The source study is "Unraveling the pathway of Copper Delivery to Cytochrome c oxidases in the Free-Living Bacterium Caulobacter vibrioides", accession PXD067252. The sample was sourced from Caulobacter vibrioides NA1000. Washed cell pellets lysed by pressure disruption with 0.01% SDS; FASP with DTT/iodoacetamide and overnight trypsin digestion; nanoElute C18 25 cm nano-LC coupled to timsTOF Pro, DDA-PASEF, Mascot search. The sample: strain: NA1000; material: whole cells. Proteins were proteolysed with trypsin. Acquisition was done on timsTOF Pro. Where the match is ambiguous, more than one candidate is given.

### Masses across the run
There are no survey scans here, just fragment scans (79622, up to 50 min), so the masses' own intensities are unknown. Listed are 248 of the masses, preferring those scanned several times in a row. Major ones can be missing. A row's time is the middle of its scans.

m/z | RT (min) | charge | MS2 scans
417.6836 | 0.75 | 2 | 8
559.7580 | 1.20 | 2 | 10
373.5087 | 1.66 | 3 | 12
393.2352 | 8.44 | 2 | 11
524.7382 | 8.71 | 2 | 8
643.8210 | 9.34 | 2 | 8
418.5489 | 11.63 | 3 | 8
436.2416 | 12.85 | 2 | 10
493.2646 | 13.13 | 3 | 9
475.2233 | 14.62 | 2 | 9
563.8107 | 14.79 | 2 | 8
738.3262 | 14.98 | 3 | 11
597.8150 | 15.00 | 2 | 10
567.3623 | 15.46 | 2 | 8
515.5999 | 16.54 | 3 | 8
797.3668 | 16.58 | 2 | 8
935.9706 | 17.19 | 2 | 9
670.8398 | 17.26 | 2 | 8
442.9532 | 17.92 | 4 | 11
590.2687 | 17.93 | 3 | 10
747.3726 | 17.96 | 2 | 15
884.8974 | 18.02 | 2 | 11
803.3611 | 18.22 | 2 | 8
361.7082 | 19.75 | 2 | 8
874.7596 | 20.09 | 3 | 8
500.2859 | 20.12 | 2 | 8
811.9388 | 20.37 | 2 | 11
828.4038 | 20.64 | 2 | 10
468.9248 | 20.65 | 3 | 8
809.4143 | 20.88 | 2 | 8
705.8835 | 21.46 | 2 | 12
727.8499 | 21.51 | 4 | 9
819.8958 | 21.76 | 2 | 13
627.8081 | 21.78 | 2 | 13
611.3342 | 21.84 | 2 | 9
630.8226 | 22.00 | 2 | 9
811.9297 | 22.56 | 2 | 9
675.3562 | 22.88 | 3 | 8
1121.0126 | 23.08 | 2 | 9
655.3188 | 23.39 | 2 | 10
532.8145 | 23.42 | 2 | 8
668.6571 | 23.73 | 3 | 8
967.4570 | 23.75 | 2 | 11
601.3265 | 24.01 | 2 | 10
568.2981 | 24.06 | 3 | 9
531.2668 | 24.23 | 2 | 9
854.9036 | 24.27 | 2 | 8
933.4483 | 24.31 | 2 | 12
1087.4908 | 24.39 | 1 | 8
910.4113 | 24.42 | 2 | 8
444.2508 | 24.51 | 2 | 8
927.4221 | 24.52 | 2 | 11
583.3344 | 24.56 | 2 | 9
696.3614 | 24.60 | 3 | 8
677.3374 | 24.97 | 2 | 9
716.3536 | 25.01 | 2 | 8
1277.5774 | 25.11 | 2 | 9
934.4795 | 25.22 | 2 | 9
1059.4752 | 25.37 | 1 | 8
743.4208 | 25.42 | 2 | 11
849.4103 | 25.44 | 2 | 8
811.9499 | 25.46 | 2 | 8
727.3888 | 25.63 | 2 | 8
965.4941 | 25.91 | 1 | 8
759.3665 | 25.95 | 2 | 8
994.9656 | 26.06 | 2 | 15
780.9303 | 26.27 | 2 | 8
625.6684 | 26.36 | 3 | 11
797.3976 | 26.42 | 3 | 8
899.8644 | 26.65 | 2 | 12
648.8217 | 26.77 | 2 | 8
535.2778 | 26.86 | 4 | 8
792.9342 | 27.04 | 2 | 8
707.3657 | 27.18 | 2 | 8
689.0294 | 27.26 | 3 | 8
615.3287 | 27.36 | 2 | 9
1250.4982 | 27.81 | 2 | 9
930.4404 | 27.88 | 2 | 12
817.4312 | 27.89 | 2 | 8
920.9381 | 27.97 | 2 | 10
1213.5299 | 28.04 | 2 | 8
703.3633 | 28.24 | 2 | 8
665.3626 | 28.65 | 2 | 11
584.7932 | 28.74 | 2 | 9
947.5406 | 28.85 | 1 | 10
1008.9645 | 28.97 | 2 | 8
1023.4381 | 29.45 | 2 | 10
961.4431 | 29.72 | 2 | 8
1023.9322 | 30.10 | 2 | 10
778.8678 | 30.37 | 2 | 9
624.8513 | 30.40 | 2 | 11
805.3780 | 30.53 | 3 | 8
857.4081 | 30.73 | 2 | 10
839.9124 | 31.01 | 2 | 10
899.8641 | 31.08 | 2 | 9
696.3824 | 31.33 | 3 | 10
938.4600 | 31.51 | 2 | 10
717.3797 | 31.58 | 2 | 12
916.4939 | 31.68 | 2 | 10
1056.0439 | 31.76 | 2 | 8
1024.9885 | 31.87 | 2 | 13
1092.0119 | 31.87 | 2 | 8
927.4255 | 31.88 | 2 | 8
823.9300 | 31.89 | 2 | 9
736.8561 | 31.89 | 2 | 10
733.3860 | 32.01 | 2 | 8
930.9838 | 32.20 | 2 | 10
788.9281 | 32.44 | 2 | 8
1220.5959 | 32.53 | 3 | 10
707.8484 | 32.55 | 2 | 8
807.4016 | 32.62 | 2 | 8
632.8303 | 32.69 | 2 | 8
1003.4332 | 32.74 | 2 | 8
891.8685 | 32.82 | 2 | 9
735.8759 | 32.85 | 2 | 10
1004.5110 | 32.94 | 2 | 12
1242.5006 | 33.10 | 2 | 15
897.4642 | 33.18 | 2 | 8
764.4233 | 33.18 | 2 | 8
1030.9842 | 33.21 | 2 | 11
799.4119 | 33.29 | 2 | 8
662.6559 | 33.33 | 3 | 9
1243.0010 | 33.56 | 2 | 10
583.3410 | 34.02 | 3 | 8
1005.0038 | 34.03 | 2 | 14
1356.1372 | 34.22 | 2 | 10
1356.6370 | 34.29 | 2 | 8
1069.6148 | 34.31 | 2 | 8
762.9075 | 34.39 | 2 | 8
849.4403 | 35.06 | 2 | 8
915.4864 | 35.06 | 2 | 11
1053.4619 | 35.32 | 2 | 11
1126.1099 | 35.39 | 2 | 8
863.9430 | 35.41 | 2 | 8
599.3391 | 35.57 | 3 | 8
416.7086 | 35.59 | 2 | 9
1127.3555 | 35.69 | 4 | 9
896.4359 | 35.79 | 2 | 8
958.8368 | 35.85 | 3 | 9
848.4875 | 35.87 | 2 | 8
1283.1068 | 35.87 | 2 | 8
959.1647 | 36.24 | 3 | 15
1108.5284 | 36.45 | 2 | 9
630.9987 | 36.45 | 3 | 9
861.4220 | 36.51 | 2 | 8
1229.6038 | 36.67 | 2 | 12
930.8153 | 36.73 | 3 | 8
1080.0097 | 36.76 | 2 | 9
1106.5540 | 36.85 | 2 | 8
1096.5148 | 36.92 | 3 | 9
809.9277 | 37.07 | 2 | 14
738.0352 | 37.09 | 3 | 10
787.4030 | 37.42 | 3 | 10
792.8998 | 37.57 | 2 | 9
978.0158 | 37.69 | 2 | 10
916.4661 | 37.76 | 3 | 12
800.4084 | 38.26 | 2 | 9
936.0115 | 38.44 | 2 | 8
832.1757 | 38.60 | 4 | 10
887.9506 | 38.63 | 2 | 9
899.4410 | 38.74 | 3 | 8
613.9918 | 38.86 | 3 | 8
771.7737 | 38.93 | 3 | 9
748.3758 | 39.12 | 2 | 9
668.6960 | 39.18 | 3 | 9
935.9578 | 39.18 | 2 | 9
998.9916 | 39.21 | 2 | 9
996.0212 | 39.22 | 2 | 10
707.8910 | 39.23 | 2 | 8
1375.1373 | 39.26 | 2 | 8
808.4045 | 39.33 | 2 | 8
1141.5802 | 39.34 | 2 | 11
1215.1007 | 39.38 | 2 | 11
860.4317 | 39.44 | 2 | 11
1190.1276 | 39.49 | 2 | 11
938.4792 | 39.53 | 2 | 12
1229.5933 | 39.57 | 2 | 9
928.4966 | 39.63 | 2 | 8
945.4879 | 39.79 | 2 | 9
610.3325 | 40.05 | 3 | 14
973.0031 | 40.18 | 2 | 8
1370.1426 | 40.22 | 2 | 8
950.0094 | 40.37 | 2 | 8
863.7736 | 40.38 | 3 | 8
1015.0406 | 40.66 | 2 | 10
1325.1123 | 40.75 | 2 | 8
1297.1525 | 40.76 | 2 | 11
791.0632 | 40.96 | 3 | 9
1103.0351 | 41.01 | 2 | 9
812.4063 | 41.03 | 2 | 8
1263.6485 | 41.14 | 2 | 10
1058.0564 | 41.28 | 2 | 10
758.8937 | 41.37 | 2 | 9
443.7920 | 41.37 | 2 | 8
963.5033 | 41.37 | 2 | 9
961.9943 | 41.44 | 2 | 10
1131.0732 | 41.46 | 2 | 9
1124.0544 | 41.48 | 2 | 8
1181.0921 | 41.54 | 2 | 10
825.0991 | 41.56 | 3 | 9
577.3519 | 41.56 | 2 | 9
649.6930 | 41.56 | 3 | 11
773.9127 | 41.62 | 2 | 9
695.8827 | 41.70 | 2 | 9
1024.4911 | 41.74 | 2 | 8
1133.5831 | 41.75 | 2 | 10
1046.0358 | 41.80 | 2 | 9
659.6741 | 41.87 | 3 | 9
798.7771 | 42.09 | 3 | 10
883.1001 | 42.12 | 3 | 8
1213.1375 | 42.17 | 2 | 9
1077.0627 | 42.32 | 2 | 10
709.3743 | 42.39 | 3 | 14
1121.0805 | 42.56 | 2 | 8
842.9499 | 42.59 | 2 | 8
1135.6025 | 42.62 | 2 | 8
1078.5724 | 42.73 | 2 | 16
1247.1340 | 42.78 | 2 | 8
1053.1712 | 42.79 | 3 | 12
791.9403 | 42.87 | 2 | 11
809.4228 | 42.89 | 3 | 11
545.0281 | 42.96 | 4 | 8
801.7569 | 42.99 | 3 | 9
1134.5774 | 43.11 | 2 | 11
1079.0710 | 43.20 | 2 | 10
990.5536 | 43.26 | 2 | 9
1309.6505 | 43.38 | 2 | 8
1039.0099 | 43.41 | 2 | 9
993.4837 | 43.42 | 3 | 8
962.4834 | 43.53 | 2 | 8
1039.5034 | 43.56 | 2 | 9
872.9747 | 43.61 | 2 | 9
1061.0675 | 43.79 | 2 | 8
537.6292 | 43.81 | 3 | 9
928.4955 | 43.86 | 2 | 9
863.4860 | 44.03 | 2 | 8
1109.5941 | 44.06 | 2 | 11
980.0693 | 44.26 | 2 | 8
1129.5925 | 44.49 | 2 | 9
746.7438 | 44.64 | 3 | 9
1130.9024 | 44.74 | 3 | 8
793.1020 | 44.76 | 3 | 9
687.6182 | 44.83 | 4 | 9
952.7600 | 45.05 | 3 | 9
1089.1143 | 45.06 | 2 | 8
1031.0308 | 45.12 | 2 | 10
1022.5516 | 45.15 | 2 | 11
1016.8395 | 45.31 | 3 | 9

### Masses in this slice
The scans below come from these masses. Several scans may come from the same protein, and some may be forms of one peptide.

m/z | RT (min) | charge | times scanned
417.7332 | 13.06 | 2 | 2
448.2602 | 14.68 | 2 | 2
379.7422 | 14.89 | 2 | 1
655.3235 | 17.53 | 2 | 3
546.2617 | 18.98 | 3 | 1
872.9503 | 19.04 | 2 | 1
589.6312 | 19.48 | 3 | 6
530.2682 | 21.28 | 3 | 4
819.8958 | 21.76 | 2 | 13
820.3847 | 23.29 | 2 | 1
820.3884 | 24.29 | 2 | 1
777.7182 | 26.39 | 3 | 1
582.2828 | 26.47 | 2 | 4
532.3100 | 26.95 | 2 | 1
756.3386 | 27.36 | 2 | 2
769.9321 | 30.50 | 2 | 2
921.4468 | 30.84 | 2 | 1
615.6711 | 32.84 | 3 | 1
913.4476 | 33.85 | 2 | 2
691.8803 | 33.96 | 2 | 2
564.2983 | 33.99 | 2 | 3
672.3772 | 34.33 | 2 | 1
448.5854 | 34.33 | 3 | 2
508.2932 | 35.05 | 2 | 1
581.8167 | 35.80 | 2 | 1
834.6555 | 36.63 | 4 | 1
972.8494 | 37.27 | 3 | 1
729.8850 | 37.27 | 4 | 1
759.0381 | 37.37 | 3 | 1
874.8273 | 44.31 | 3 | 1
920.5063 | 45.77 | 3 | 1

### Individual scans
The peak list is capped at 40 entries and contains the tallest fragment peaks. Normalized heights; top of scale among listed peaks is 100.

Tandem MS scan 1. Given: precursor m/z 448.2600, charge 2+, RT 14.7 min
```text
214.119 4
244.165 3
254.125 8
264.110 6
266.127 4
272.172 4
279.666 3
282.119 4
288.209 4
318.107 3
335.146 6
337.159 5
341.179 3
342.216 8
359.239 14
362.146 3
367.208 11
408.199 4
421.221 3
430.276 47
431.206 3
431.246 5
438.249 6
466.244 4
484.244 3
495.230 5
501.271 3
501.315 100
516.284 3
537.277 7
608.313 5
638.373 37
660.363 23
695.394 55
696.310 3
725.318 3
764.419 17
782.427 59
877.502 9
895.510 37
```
Fragment matches:
ion	m/z
y3 +ALR	359.239
y4 +A	430.276
y5 +A	501.315
y6 +H	638.373
y7 +G	695.394
y8 +S	782.427
b5	466.244
b6 +A	537.277
b7 +A	608.313
y3-NH3	342.216
y8-H2O	764.419
a5	438.249
precursor	895.510
internal AAA	214.119
internal SGH-H2O	264.110
internal GHA	266.127
internal SGH	282.119
internal GHAA	337.159
Peptide: LSGHAAALR
Confidence in the match: 0.99
Protein: ABC transporter, ATP-binding protein cydC (cydC, A0A0H3C4M4)

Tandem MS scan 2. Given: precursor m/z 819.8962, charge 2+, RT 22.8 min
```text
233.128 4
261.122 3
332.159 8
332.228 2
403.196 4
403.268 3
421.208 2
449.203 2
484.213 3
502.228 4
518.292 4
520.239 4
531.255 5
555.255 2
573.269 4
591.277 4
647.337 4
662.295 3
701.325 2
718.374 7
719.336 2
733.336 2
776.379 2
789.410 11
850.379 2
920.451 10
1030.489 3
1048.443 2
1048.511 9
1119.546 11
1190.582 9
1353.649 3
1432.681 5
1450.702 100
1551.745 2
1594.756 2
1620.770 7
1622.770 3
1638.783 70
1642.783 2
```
Fragment matches:
ion	m/z
y3 +GKK	332.228
y4 +A	403.268
y5 +D	518.292
y6 +E	647.337
y7 +A	718.374
y8 +A	789.410
y9 +M	920.451
y10 +Q	1048.511
y11 +A	1119.546
y12 +A	1190.582
y13 +Y	1353.649
y14 +P	1450.702
y15 +T	1551.745
y15(2+)	776.379
b4	449.203
b5 +A	520.239
b6 +A	591.277
b7 +Q	719.336
b8 +M	850.379
y14-H2O	1432.681
b5-H2O	502.228
b6-H2O	573.269
b7-H2O	701.325
a4	421.208
precursor	1638.783
internal PY-CO	233.128
internal PY	261.122
internal PYA	332.159
internal PYAA	403.196
internal PYAAQ	531.255
internal PYAAQM	662.295
Peptide: STPYAAQMAAEDAGKK
Confidence in the match: 0.99
Protein: Small ribosomal subunit protein uS11 (rpsK, B8H4F7)

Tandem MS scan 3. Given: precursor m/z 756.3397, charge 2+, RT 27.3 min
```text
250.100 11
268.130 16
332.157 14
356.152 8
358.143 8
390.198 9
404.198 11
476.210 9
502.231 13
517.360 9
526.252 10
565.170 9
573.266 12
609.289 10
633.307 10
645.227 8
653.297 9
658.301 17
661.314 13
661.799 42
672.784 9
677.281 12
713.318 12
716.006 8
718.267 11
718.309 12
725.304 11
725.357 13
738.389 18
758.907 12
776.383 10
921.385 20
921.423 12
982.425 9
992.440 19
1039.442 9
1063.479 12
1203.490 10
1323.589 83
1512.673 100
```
Relative to scan 2, this peptide measures about 127.11 Da lighter. Moved by the same mass: scan 2's y10 to 921.385 (y9 here), y11 to 992.440 (y10 here), y12 to 1063.479 (y11 here), y14 to 1323.589 (y13 here).
Fragment matches:
ion	m/z
y4	390.198
y7 +AAE	661.314
y9 +Q(deam)M	921.385
y10 +A	992.440
y11 +A	1063.479
y13 +PY	1323.589
y13-H2O(2+)	653.297
b3-H2O	268.130
b5-H2O	502.231
b6-H2O	573.266
Peptide: STPYAAQ(deam)MAAEDAGK
Confidence in the match: 0.85
Protein: Small ribosomal subunit protein uS11 (rpsK, B8H4F7)

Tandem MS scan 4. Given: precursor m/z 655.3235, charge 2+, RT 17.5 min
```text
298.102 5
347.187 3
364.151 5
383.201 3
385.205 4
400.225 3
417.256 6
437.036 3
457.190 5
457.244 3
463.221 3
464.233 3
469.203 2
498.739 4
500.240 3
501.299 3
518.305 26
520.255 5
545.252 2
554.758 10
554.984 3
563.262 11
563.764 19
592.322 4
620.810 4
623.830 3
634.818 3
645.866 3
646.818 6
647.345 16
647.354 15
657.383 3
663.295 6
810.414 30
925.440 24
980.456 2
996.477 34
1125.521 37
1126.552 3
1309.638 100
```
Fragment matches:
ion	m/z
y4	417.256
y5 +T	518.305
y6 +E	647.345
y7 +Y	810.414
y8 +D	925.440
y8(2+)	463.221
y9 +A	996.477
y9(2+)	498.739
y10 +E	1125.521
y10(2+)	563.262
b4	385.205
b5 +D	500.240
b6 +Y	663.295
y4-NH3	400.225
y10-NH3(2+)	554.758
precursor-NH3(2+)	646.818
precursor	1309.638
Peptide: ALEADYETGGRK
Confidence in the match: 0.99
Protein: Alkaline phosphatase (CCNA_02545, A0A0H3CCE1)

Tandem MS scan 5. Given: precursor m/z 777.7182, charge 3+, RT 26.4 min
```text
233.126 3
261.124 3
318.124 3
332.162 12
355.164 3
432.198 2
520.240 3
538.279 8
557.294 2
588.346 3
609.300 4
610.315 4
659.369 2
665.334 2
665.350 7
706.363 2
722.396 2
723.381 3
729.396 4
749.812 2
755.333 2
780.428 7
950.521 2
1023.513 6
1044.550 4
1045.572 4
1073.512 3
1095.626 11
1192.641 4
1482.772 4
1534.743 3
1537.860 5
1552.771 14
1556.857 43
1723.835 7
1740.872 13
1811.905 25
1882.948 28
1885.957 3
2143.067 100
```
Against scan 2, the neutral mass is about 692.35 Da heavier. Recurring here: scan 2's b5. Moved by the same mass: that scan's y4 to 1095.626 (y11 here), y10 to 1740.872 (y17 here), y11 to 1811.905 (y18 here), y12 to 1882.948 (y19 here), y14 to 2143.067 (y21 here).
Fragment matches:
ion	m/z
y11	1095.626
y17	1740.872
y18 +A	1811.905
y19 +A	1882.948
y20(2+) +Y	1023.513
y21 +P	2143.067
b5	520.240
y12-H2O	1192.641
y17-NH3	1723.835
internal PY-CO	233.126
internal PY	261.124
internal PYA	332.162
Peptide: STPYAAQMAAEDAGKKAAEHGVK
Confidence in the match: 0.90
Protein: Small ribosomal subunit protein uS11 (rpsK, B8H4F7)

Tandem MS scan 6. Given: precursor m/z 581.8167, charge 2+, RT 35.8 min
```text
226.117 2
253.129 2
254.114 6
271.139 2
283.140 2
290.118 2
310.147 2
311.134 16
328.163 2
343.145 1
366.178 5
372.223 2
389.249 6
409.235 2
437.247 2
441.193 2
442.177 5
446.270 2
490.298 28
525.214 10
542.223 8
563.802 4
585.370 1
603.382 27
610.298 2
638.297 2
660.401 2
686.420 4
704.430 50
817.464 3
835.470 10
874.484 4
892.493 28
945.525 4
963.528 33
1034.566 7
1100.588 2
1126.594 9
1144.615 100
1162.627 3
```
Fragment matches:
ion	m/z
y3 +TIR	389.249
y4 +T	490.298
y5 +I	603.382
y6 +T	704.430
y7 +M	835.470
y8 +G	892.493
y9 +A	963.528
y10 +A	1034.566
b3 +QAA	271.139
b4 +G	328.163
y3-NH3	372.223
y5-H2O	585.370
y6-H2O	686.420
y7-H2O	817.464
y7-H2O(2+)	409.235
y8-H2O	874.484
y9-H2O	945.525
b3-H2O	253.129
b3-NH3	254.114
b4-H2O	310.147
b4-NH3	311.134
b5-H2O	441.193
b5-NH3	442.177
precursor	1162.627
internal GMT	290.118
Peptide: QAAGMTITTIR
Confidence in the match: 0.99
Protein: Small ribosomal subunit protein uS11 (rpsK, B8H4F7)

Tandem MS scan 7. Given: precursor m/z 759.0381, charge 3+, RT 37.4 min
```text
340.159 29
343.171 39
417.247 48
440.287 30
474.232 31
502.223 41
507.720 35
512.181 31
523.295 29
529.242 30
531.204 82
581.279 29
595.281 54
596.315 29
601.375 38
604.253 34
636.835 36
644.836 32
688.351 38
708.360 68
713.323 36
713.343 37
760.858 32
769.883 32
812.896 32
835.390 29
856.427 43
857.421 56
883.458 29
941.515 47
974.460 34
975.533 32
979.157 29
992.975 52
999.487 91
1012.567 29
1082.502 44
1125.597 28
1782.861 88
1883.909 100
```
Fragment matches: none made
Peptide: not identified

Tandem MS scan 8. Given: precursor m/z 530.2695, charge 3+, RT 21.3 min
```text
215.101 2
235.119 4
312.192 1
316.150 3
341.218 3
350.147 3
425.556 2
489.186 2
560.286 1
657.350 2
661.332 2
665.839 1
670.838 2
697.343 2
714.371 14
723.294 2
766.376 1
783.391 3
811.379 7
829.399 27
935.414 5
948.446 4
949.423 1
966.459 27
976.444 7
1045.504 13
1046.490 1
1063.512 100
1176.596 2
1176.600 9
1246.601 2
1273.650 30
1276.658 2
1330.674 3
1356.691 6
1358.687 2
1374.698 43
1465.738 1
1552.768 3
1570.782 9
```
Fragment matches:
ion	m/z
y3 +PPK	341.218
y5 +C(cam)R	657.350
y6 +G	714.371
y7 +N(deam)	829.399
y8 +H	966.459
y9 +P	1063.512
y10 +I	1176.596
y11 +P	1273.650
y12 +T	1374.698
b2 +DV	215.101
b3 +T	316.150
y6-NH3	697.343
y8-NH3	949.423
y9-NH3	1046.490
y12-H2O	1356.691
internal PH	235.119
internal TPI	312.192
internal PHN(deam)	350.147
internal N(deam)GC(cam)R	489.186
internal PIPHN(deam)	560.286
Peptide: DVTPIPHN(deam)GC(cam)RPPK
Confidence in the match: 0.99
Protein: Small ribosomal subunit protein uS11 (rpsK, B8H4F7)

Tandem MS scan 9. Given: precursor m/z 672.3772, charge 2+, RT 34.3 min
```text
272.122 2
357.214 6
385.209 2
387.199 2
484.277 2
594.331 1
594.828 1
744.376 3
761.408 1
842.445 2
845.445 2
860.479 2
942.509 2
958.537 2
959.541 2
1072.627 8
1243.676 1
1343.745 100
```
Fragment matches:
ion	m/z
y3 +PDR	387.199
y6 +AFR	761.408
y7 +V	860.479
y8 +V	959.541
y9 +I	1072.627
y10(2+) +D	594.331
b3 +VGD	272.122
b4 +I	385.209
b5 +V	484.277
y6-NH3	744.376
y8-NH3	942.509
a4	357.214
precursor	1343.745
y10(2+) 13C	594.828
Peptide: VGDIVVAFRPDR
Confidence in the match: 0.99
Protein: Alkaline phosphatase (CCNA_02545, A0A0H3CCE1)

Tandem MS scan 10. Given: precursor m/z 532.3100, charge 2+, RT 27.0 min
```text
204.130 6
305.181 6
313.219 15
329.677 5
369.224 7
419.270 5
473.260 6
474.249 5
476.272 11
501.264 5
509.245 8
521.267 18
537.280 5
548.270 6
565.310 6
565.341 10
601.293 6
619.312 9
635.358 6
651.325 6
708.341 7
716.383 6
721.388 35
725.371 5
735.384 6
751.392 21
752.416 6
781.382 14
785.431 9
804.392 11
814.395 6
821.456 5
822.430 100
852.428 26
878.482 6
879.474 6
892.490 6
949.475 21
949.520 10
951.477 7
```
Fragment matches:
ion	m/z
y2 +GK	204.130
y3 +T	305.181
y5 +FL	565.341
y7 +GE	751.392
y8 +A	822.430
b3 +LKA	313.219
Peptide: LKAGEFLTGK
Confidence in the match: 0.99
Protein: Methyl-accepting chemotaxis protein (CCNA_01727, A0A0H3C7A0)

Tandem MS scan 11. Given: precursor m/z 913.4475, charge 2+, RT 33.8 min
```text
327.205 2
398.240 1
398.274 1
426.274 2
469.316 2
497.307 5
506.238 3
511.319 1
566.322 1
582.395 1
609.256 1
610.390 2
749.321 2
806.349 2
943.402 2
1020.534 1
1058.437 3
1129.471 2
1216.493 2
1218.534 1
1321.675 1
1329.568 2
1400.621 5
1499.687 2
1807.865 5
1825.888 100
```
Fragment matches:
ion	m/z
y4	506.238
y7 +GAD	749.321
y8 +G	806.349
y9 +H	943.402
y10 +D	1058.437
y11 +A	1129.471
y12 +S	1216.493
y13 +L	1329.568
y14 +A	1400.621
y15 +V	1499.687
b4	327.205
b5 +V	426.274
b6 +A	497.307
b7 +L	610.390
b11	1020.534
a5	398.274
a6	469.316
a7	582.395
precursor	1825.888
Peptide: GGVLVALSADHGGADMAER
Confidence in the match: 0.99
Protein: Alkaline phosphatase (CCNA_02545, A0A0H3CCE1)

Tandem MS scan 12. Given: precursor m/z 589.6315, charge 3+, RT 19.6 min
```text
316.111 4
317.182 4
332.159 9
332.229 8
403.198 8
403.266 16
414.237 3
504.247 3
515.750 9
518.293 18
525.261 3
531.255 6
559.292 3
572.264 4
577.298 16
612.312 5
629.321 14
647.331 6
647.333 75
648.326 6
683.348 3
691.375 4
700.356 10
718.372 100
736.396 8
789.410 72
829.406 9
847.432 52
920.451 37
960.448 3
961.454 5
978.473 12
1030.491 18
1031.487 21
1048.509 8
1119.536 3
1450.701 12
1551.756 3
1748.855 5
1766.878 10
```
Against scan 2, the neutral mass is about 128.09 Da heavier. The peaks in common include that scan's y6, y7, y8, y9, y10, y11, y14 and y15. Shifted by that mass: scan 2's b4 to 577.298 (b5 here), b7 to 847.432 (b8 here), b8 to 978.473 (b9 here).
Fragment matches:
ion	m/z
y3 +GKK	332.229
y4 +A	403.266
y5 +D	518.293
y6 +E	647.333
y7 +A	718.372
y8 +A	789.410
y9 +M	920.451
y10 +Q	1048.509
y11 +A	1119.536
y14 +PYA	1450.701
y15 +T	1551.756
b3 +KST	317.182
b4 +P	414.237
b5 +Y	577.298
b8 +AAQ	847.432
b9 +M	978.473
b10(2+) +A	525.261
y6-H2O	629.321
y7-H2O	700.356
y10-H2O	1030.491
y10-H2O(2+)	515.750
b5-H2O	559.292
b9-NH3	961.454
precursor	1766.878
internal AED	316.111
internal PYA	332.159
internal PYAA	403.198
internal PYAAQ	531.255
y10-H2O 13C	1031.487
Peptide: KSTPYAAQMAAEDAGKK
Confidence in the match: 0.99
Protein: Small ribosomal subunit protein uS11 (rpsK, B8H4F7)

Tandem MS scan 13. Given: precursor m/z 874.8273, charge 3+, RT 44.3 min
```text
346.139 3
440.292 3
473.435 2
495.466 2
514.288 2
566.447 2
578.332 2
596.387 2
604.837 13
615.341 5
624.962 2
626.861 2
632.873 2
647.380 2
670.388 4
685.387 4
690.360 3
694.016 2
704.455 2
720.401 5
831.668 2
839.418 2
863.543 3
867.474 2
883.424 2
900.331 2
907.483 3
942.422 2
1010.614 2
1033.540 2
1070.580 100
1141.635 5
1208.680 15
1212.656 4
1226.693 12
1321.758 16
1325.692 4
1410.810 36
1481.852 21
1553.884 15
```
Fragment matches:
ion	m/z
y10	1070.580
y11 +A	1141.635
y12 +A	1212.656
b5	440.292
b6 +R	596.387
b9 +PAV	863.543
b10 +F	1010.614
b12 +ES	1226.693
b13(2+) +L	670.388
b14 +A	1410.810
b15 +A	1481.852
b12-H2O	1208.680
b12-H2O(2+)	604.837
b13-H2O	1321.758
Peptide: ALAAIRPAVFESLAAAPPTESLALSR
Confidence in the match: 0.90
Protein: ABC transporter, ATP-binding protein cydC (cydC, A0A0H3C4M4)

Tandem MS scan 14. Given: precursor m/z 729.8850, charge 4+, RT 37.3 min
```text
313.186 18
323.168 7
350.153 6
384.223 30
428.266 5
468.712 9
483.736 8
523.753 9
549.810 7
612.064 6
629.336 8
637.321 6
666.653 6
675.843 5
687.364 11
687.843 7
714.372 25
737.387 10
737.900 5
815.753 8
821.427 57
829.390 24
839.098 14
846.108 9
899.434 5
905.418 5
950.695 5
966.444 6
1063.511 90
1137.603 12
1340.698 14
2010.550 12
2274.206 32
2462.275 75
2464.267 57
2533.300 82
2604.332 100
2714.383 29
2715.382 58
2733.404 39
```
Relative to scan 8, the neutral mass is about 1327.72 Da heavier. Shared peaks include scan 8's y6, y7, y8 and y9.
Fragment matches:
ion	m/z
y6	714.372
y7 +N(deam)	829.390
y8 +H	966.444
y8(2+)	483.736
y9 +P	1063.511
y11(2+) +PI	637.321
y12(2+) +T	687.843
y13(2+) +V	737.387
y18(3+)	687.364
y20 +TI	2274.206
y20(2+)	1137.603
y22 +GM	2462.275
y22(3+)	821.427
y23 +A	2533.300
y24 +A	2604.332
b3 +ALQ	313.186
b4 +A	384.223
y9-NH3(2+)	523.753
y25-H2O	2714.383
y25-NH3	2715.382
Peptide: ALQAAGMTITTIRDVTPIPHN(deam)GC(cam)RPPK
Confidence in the match: 0.90
Protein: Small ribosomal subunit protein uS11 (rpsK, B8H4F7)

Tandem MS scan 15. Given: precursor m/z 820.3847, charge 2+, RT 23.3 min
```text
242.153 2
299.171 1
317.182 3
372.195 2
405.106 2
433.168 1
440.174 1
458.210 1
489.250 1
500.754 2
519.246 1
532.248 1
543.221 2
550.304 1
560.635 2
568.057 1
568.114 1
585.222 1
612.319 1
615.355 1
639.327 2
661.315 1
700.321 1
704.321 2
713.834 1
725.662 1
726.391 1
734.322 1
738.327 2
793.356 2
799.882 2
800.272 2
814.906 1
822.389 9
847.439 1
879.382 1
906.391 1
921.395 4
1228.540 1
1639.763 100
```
Fragment matches: none made
Peptide: no confident match

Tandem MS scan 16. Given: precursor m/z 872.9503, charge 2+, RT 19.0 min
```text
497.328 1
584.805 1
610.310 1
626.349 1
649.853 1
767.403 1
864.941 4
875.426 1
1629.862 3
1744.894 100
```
Fragment matches:
ion	m/z
y4	497.328
y10(2+)	610.310
y14	1629.862
b8	875.426
precursor	1744.894
Peptide: DVTPIPHN(deam)GC(cam)RPPKR
Confidence in the match: 0.85
Protein: Small ribosomal subunit protein uS11 (rpsK, B8H4F7)

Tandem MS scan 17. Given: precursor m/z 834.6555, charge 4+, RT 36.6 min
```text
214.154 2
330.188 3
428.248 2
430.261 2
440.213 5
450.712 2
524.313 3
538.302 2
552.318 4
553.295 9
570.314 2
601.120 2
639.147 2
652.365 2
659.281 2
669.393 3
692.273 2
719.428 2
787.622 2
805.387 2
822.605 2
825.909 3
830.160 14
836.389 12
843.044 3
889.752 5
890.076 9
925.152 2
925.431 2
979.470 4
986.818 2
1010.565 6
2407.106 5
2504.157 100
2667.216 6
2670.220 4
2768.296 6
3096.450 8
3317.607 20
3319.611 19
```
Fragment matches:
ion	m/z
y7	719.428
y10 +PGH	1010.565
y22	2407.106
y23 +P	2504.157
y24 +Y	2667.216
y24(3+)	889.752
y27(3+) +GIV	979.470
b7	669.393
b5-NH3	440.213
b6-H2O	552.318
b6-NH3	553.295
b7-NH3	652.365
a2	214.154
precursor-H2O(4+)	830.160
Peptide: QLSAGIVYPN(deam)GYQSHAFTETC(cam)PGHSTLLTGK
Confidence in the match: 0.50
Protein: Alkaline phosphatase (CCNA_02545, A0A0H3CCE1), if the peptide is right

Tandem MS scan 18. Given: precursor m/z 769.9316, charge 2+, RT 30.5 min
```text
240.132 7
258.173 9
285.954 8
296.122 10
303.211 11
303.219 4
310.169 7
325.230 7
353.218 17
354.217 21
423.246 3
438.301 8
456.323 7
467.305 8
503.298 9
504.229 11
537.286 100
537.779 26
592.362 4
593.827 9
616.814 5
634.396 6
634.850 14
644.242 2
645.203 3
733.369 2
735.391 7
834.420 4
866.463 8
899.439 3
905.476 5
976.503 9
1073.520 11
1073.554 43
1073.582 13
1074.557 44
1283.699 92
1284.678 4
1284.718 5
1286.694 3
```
Fragment matches:
ion	m/z
y2 +KR	303.211
y4 +AE	503.298
y6 +TE	733.369
y7 +T	834.420
y8 +A	905.476
y9 +A	976.503
y10 +P	1073.554
y10(2+)	537.286
y11(2+) +I	593.827
y12 +P	1283.699
b4	353.218
b7 +IPA	634.396
y10 13C	1074.557
Peptide: AALPIPAATTEAEKR
Confidence in the match: 0.99
Protein: Alkaline phosphatase (CCNA_02545, A0A0H3CCE1)

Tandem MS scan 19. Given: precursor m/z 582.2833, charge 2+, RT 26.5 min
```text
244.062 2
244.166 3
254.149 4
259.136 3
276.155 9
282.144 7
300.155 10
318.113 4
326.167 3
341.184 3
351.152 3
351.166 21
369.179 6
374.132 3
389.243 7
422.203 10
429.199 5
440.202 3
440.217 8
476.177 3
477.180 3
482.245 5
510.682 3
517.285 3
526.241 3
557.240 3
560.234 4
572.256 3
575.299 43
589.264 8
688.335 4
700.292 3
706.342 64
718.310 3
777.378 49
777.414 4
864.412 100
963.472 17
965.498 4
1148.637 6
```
Fragment matches:
ion	m/z
y2 +EK	276.155
y3 +I	389.243
y5 +GE	575.299
y6 +M	706.342
y7 +A	777.378
y8 +S	864.412
y9 +V	963.472
y9(2+)	482.245
b3 +EAV	300.155
b6 +SAM	589.264
y6-H2O	688.335
b3-H2O	282.144
b4-H2O	369.179
b5-H2O	440.217
internal MGE	318.113
internal GEIE	429.199
Peptide: EAVSAMGEIEK
Confidence in the match: 0.99
Protein: Methyl-accepting chemotaxis protein (CCNA_01727, A0A0H3C7A0)

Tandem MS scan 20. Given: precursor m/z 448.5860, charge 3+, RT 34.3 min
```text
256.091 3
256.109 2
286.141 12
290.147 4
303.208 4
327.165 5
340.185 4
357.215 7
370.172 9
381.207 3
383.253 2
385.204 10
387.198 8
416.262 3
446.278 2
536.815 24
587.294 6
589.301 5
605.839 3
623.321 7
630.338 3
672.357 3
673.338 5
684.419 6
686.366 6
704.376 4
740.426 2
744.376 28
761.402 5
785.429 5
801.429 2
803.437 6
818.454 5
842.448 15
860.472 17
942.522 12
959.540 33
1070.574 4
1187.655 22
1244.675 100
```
The same neutral mass as scan 9, in a different charge state and at about the same time. The peaks in common include scan 9's b4, y3, y6, y7 and y8.
Fragment matches:
ion	m/z
y2 +DR	290.147
y3 +P	387.198
y6 +AFR	761.402
y6(2+)	381.207
y7 +V	860.472
y8 +V	959.540
y9(2+) +I	536.815
y10 +D	1187.655
y11 +G	1244.675
b4	385.204
y3-NH3	370.172
y5-H2O	672.357
y5-NH3	673.338
y6-NH3	744.376
y7-H2O	842.448
y8-NH3	942.522
a4	357.215
internal GDI	286.141
Peptide: VGDIVVAFRPDR
Confidence in the match: 0.99
Protein: Alkaline phosphatase (CCNA_02545, A0A0H3CCE1)

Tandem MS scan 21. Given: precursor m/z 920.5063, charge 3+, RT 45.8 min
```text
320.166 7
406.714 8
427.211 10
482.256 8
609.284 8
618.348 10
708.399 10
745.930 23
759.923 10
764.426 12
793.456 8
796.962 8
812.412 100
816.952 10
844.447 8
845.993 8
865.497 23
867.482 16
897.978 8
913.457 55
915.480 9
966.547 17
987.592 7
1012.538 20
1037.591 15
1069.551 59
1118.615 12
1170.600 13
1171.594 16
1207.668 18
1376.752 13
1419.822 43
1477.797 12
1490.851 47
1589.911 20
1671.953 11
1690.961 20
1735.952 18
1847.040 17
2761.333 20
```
Fragment matches:
ion	m/z
y8	812.412
y8(2+)	406.714
y9 +T	913.457
y10 +V	1012.538
y11 +G	1069.551
y12 +T	1170.600
b9	966.547
b10 +A	1037.591
b14	1419.822
b15 +A	1490.851
b16 +V	1589.911
b17 +T	1690.961
b19 +GV	1847.040
internal PPADID	609.284
y12 13C	1171.594
Peptide: VLPLDTVDIAPTIAAVTGVTPPADIDGK
Confidence in the match: 0.90
Protein: Alkaline phosphatase (CCNA_02545, A0A0H3CCE1)

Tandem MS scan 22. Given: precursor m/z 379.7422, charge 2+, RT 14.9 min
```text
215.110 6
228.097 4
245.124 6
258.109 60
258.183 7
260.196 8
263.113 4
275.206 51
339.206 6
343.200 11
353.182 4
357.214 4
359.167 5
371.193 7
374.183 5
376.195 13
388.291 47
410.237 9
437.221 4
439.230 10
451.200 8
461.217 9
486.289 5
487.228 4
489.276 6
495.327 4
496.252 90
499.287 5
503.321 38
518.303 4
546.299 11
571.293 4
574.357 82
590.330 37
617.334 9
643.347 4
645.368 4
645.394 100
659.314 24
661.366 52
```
Fragment matches:
ion	m/z
y2 +KK	275.206
y3 +L	388.291
y4 +D	503.321
y5 +A	574.357
y6 +A	645.394
b4	371.193
y2-NH3	258.183
y4-NH3	486.289
b4-H2O	353.182
a4	343.200
internal AAD	258.109
internal DLK	357.214
Peptide: LAADLKK
Confidence in the match: 0.98
Protein: Alkaline phosphatase (CCNA_02545, A0A0H3CCE1)

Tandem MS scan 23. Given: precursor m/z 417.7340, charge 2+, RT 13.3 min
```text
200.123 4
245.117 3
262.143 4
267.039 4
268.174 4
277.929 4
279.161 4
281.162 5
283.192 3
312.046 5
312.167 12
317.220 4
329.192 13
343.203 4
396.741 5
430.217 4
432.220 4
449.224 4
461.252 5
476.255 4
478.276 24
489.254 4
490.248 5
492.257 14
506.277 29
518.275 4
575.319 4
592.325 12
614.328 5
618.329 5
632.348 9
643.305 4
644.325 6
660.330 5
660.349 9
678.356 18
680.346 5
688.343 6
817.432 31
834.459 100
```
Fragment matches:
ion	m/z
y3 +PGR	329.192
y4 +Y	492.257
y6 +SV	678.356
b3 +RSV	343.203
b4 +Y	506.277
b6 +PG	660.349
y3-NH3	312.167
b4-NH3	489.254
a4	478.276
a6	632.348
precursor	834.459
Peptide: RSVYPGR
Confidence in the match: 0.98
Protein: Alkaline phosphatase (CCNA_02545, A0A0H3CCE1)

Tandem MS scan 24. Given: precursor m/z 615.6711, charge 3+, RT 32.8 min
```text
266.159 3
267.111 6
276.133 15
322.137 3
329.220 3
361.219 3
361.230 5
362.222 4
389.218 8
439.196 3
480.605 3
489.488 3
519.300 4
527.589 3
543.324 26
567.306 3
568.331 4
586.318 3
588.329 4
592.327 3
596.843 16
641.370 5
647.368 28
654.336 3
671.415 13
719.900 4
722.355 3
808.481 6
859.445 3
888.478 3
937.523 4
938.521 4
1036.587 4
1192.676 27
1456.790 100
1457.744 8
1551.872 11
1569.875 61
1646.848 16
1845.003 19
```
Fragment matches:
ion	m/z
y5	543.324
y6 +K	671.415
y7 +H	808.481
y8 +E	937.523
y9 +V	1036.587
y10(2+) +V	568.331
y11 +G	1192.676
y11(2+)	596.843
y12(2+) +T	647.368
y13 +Y	1456.790
y14 +L	1569.875
b3 +AGF	276.133
b4 +L	389.218
y11-NH3(2+)	588.329
y13-H2O(2+)	719.900
y14-H2O	1551.872
precursor	1845.003
internal HK	266.159
internal EH	267.111
y8 13C	938.521
Peptide: AGFLYTGVVEHKPSIAR
Confidence in the match: 0.99
Protein: Acetyltransferase, GNAT family (CCNA_00319, A0A0H3C512)

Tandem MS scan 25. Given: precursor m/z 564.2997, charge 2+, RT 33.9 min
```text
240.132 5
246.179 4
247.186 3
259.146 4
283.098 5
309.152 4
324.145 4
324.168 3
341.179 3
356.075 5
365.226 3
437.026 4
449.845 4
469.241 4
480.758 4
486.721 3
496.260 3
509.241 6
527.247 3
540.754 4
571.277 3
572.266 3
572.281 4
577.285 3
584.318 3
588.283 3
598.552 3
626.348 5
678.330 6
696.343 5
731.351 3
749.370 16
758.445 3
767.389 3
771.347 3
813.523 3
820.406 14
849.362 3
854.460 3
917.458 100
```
Fragment matches:
ion	m/z
y5	577.285
y6 +T	678.330
y7 +A	749.370
y8 +A	820.406
y9 +P	917.458
internal PAATTE	571.277
Peptide: PIPAATTEAEK
Confidence in the match: 0.99
Protein: Alkaline phosphatase (CCNA_02545, A0A0H3CCE1)

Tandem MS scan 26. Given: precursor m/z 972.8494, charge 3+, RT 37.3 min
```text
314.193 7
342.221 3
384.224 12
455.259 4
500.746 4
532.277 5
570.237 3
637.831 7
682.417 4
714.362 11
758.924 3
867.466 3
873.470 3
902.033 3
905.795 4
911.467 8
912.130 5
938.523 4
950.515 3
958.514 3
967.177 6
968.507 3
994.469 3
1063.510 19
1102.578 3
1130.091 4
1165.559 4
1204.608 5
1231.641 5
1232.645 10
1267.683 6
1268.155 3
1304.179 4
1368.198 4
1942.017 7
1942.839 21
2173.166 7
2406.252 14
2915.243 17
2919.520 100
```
The same neutral mass as scan 14, at another charge and at about the same time. The peaks in common include scan 14's b4, y6 and y9.
Fragment matches:
ion	m/z
y6	714.362
y9 +PHN(deam)	1063.510
y19	2173.166
y22(2+) +GMT	1231.641
y25(3+) +QAA	911.467
b4	384.224
b5 +A	455.259
b10	958.514
y17-NH3	1942.017
precursor-NH3(3+)	967.177
Peptide: ALQAAGMTITTIRDVTPIPHN(deam)GC(cam)RPPK
Confidence in the match: 0.55
Protein: Small ribosomal subunit protein uS11 (rpsK, B8H4F7), if the peptide is right

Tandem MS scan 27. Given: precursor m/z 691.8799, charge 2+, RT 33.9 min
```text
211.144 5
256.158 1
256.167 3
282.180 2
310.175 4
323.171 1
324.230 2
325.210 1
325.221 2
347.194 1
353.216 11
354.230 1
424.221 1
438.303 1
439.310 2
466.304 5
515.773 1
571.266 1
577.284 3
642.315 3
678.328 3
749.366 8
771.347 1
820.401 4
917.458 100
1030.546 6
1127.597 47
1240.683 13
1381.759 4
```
Compared with scan 18, the neutral mass is about 156.10 Da lighter. Shared peaks include scan 18's b4. Moved by the same mass: scan 18's y4 to 347.194 (y3 here), y7 to 678.328 (y6 here), y8 to 749.366 (y7 here), y9 to 820.401 (y8 here), y10 to 917.458 (y9 here).
Fragment matches:
ion	m/z
y3 +AEK	347.194
y5 +TE	577.284
y6 +T	678.328
y7 +A	749.366
y8 +A	820.401
y9 +P	917.458
y10 +I	1030.546
y10(2+)	515.773
y11 +P	1127.597
y12 +L	1240.683
b3 +AAL	256.167
b4 +P	353.216
b5 +I	466.304
a4	325.221
internal LP	211.144
internal ALP	282.180
internal LPI	324.230
Peptide: AALPIPAATTEAEK
Confidence in the match: 0.99
Protein: Alkaline phosphatase (CCNA_02545, A0A0H3CCE1)

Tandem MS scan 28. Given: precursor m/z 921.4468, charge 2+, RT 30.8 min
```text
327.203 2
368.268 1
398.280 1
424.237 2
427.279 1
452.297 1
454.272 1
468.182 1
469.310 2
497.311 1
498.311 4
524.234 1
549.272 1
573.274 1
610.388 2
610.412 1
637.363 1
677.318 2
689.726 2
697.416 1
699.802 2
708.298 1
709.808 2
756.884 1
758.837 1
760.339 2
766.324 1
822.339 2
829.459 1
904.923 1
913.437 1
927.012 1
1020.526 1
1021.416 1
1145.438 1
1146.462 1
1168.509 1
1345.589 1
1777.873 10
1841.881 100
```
Relative to scan 11, this peptide measures about 16.00 Da heavier. Recurring here: scan 11's b4, b6 and b7. Shifted by that mass: scan 11's y8 to 822.339, y13 to 1345.589.
Fragment matches:
ion	m/z
y6	708.298
y8 +GG	822.339
y13	1345.589
b4	327.203
b6 +VA	497.311
b7 +L	610.388
b8 +S	697.416
y14-H2O(2+)	699.802
a6	469.310
precursor	1841.881
Peptide: GGVLVALSADHGGADM(ox)AER
Confidence in the match: 0.90
Protein: Alkaline phosphatase (CCNA_02545, A0A0H3CCE1)

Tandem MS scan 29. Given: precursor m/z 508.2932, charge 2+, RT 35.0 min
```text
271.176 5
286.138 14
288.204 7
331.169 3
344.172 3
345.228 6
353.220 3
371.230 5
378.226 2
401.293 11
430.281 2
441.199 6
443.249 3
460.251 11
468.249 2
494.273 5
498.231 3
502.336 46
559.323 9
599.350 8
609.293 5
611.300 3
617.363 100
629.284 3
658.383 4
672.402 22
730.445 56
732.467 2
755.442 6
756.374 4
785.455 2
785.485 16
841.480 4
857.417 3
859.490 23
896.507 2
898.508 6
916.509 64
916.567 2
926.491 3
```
Fragment matches:
ion	m/z
y2 +IR	288.204
y3 +L	401.293
y4 +T	502.336
y5 +D	617.363
y6 +I	730.445
y7 +E	859.490
y8 +G	916.509
b3 +VGE	286.138
b8	841.480
y2-NH3	271.176
y5-H2O	599.350
y8-H2O	898.508
internal IDTL	443.249
Peptide: VGEIDTLIR
Confidence in the match: 0.99
Protein: Methyl-accepting chemotaxis protein (CCNA_01727, A0A0H3C7A0)

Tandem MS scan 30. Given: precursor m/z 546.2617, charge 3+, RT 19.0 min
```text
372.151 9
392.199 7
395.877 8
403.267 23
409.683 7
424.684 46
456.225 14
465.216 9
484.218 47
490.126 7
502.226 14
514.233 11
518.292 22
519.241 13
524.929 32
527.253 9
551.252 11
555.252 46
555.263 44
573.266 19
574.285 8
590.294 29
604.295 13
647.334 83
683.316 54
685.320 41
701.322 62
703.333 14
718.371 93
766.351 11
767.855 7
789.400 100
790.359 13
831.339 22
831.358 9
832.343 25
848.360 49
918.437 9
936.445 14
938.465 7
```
Against scan 2, the neutral mass is about 2.01 Da lighter. The peaks in common include scan 2's y4, y5, y6, y7 and y8. Shifted by that mass: that scan's b8 to 848.360.
Fragment matches:
ion	m/z
y4	403.267
y5 +D	518.292
y6 +E	647.334
y7 +A	718.371
y8 +A	789.400
y9 +M(ox)	936.445
y13(2+)	685.320
b5	502.226
b6 +A	573.266
b7 +Q	701.322
b8 +M(ox)	848.360
y9-H2O	918.437
y15-H2O(2+)	766.351
b5-H2O	484.218
b6-H2O	555.252
b7-H2O	683.316
b8-NH3	831.339
precursor-CH4SO(3+)	524.929
Peptide: ST(-h2o)PYAAQM(ox)AAEDAGKK
Confidence in the match: 0.50
Lower-ranked matches: S(-h2o)TPYAAQM(ox)AAEDAGKK, 0.40
The doubt is over which residue is modified.
Protein: Small ribosomal subunit protein uS11 (rpsK, B8H4F7)

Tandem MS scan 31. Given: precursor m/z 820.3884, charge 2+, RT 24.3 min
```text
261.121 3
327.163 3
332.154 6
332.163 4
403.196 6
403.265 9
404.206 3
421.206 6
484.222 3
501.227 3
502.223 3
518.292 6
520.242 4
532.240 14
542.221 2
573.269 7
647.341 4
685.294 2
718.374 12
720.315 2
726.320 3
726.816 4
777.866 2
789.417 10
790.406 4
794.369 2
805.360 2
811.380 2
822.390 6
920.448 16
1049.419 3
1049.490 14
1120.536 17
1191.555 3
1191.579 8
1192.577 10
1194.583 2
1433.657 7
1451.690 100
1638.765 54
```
Against scan 2, the neutral mass is about 0.98 Da heavier. The peaks in common include that scan's b5, y4, y5, y6, y7, y8 and y9. Shifted by that mass: that scan's b7 to 720.315, y10 to 1049.490, y11 to 1120.536, y12 to 1191.579, y14 to 1451.690.
Fragment matches:
ion	m/z
y4	403.265
y5 +D	518.292
y6 +E	647.341
y7 +A	718.374
y8 +A	789.417
y9 +M	920.448
y10 +Q(deam)	1049.490
y11 +A	1120.536
y12 +A	1191.579
y14 +PY	1451.690
b5	520.242
b7 +AQ(deam)	720.315
y14-H2O	1433.657
b5-H2O	502.223
b6-H2O	573.269
precursor-H2O(2+)	811.380
internal PYA	332.163
internal PYAA	403.196
internal PYAAQ(deam)	532.240
y12 13C	1192.577
Peptide: STPYAAQ(deam)MAAEDAGKK
Confidence in the match: 0.99
Protein: Small ribosomal subunit protein uS11 (rpsK, B8H4F7)

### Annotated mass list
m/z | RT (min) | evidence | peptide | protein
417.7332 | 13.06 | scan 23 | RSVYPGR | Alkaline phosphatase (A0A0H3CCE1)
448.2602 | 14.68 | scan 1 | LSGHAAALR | cydC
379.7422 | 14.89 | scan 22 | LAADLKK | Alkaline phosphatase (A0A0H3CCE1)
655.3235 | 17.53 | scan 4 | ALEADYETGGRK | Alkaline phosphatase (A0A0H3CCE1)
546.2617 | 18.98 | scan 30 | ST(-h2o)PYAAQM(ox)AAEDAGKK (site uncertain) | rpsK
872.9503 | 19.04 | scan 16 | DVTPIPHN(deam)GC(cam)RPPKR | rpsK
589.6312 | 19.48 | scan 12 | KSTPYAAQMAAEDAGKK | rpsK
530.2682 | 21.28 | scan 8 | DVTPIPHN(deam)GC(cam)RPPK | rpsK
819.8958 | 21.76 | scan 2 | STPYAAQMAAEDAGKK | rpsK
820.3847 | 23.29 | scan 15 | unassigned | -
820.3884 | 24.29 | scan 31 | STPYAAQ(deam)MAAEDAGKK | rpsK
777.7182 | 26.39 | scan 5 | STPYAAQMAAEDAGKKAAEHGVK | rpsK
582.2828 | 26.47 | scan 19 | EAVSAMGEIEK | Methyl-accepting chemotaxis protein (A0A0H3C7A0)
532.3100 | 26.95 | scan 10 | LKAGEFLTGK | Methyl-accepting chemotaxis protein (A0A0H3C7A0)
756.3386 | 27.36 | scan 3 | STPYAAQ(deam)MAAEDAGK | rpsK
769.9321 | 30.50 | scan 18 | AALPIPAATTEAEKR | Alkaline phosphatase (A0A0H3CCE1)
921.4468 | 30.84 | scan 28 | GGVLVALSADHGGADM(ox)AER | Alkaline phosphatase (A0A0H3CCE1)
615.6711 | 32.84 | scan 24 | AGFLYTGVVEHKPSIAR | Acetyltransferase, GNAT family (A0A0H3C512)
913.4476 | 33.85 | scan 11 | GGVLVALSADHGGADMAER | Alkaline phosphatase (A0A0H3CCE1)
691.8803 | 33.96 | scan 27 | AALPIPAATTEAEK | Alkaline phosphatase (A0A0H3CCE1)
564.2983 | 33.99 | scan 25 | PIPAATTEAEK | Alkaline phosphatase (A0A0H3CCE1)
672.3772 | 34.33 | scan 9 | VGDIVVAFRPDR | Alkaline phosphatase (A0A0H3CCE1)
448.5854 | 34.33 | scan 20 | VGDIVVAFRPDR | Alkaline phosphatase (A0A0H3CCE1)
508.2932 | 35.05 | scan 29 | VGEIDTLIR | Methyl-accepting chemotaxis protein (A0A0H3C7A0)
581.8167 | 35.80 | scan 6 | QAAGMTITTIR | rpsK
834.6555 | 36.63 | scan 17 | QLSAGIVYPN(deam)GYQSHAFTETC(cam)PGHSTLLTGK (uncertain) | Alkaline phosphatase (A0A0H3CCE1), if the peptide is right
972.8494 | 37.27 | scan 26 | ALQAAGMTITTIRDVTPIPHN(deam)GC(cam)RPPK (uncertain) | rpsK, if the peptide is right
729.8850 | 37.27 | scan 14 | ALQAAGMTITTIRDVTPIPHN(deam)GC(cam)RPPK | rpsK
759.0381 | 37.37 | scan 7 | unassigned | -
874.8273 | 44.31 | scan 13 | ALAAIRPAVFESLAAAPPTESLALSR | cydC
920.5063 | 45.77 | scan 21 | VLPLDTVDIAPTIAAVTGVTPPADIDGK | Alkaline phosphatase (A0A0H3CCE1)

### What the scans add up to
- Scans 1 and 13: 2 peptides of ABC transporter, ATP-binding protein cydC (cydC, A0A0H3C4M4). These scans cover residues 90-124 of its 532 residues.
- Scans 2, 3, 5, 6, 8, 12, 14, 16, 30 and 31: 8 peptides of Small ribosomal subunit protein uS11 (rpsK, B8H4F7). These scans cover residues 57-80 and 99-126 of its 129 residues. Scan 26 may belong here too.
- Scans 4, 9, 11, 18, 20, 21, 22, 23, 25, 27 and 28: 9 peptides of Alkaline phosphatase (CCNA_02545, A0A0H3CCE1). These scans cover residues 199-205, 231-242, 245-259, 338-356, 464-482 and 520-547 of its 557 residues. Scan 17 may belong here too.
- Scans 10, 19 and 29: 3 peptides of Methyl-accepting chemotaxis protein (CCNA_01727, A0A0H3C7A0). These scans cover residues 86-95, 281-291 and 384-392 of its 501 residues.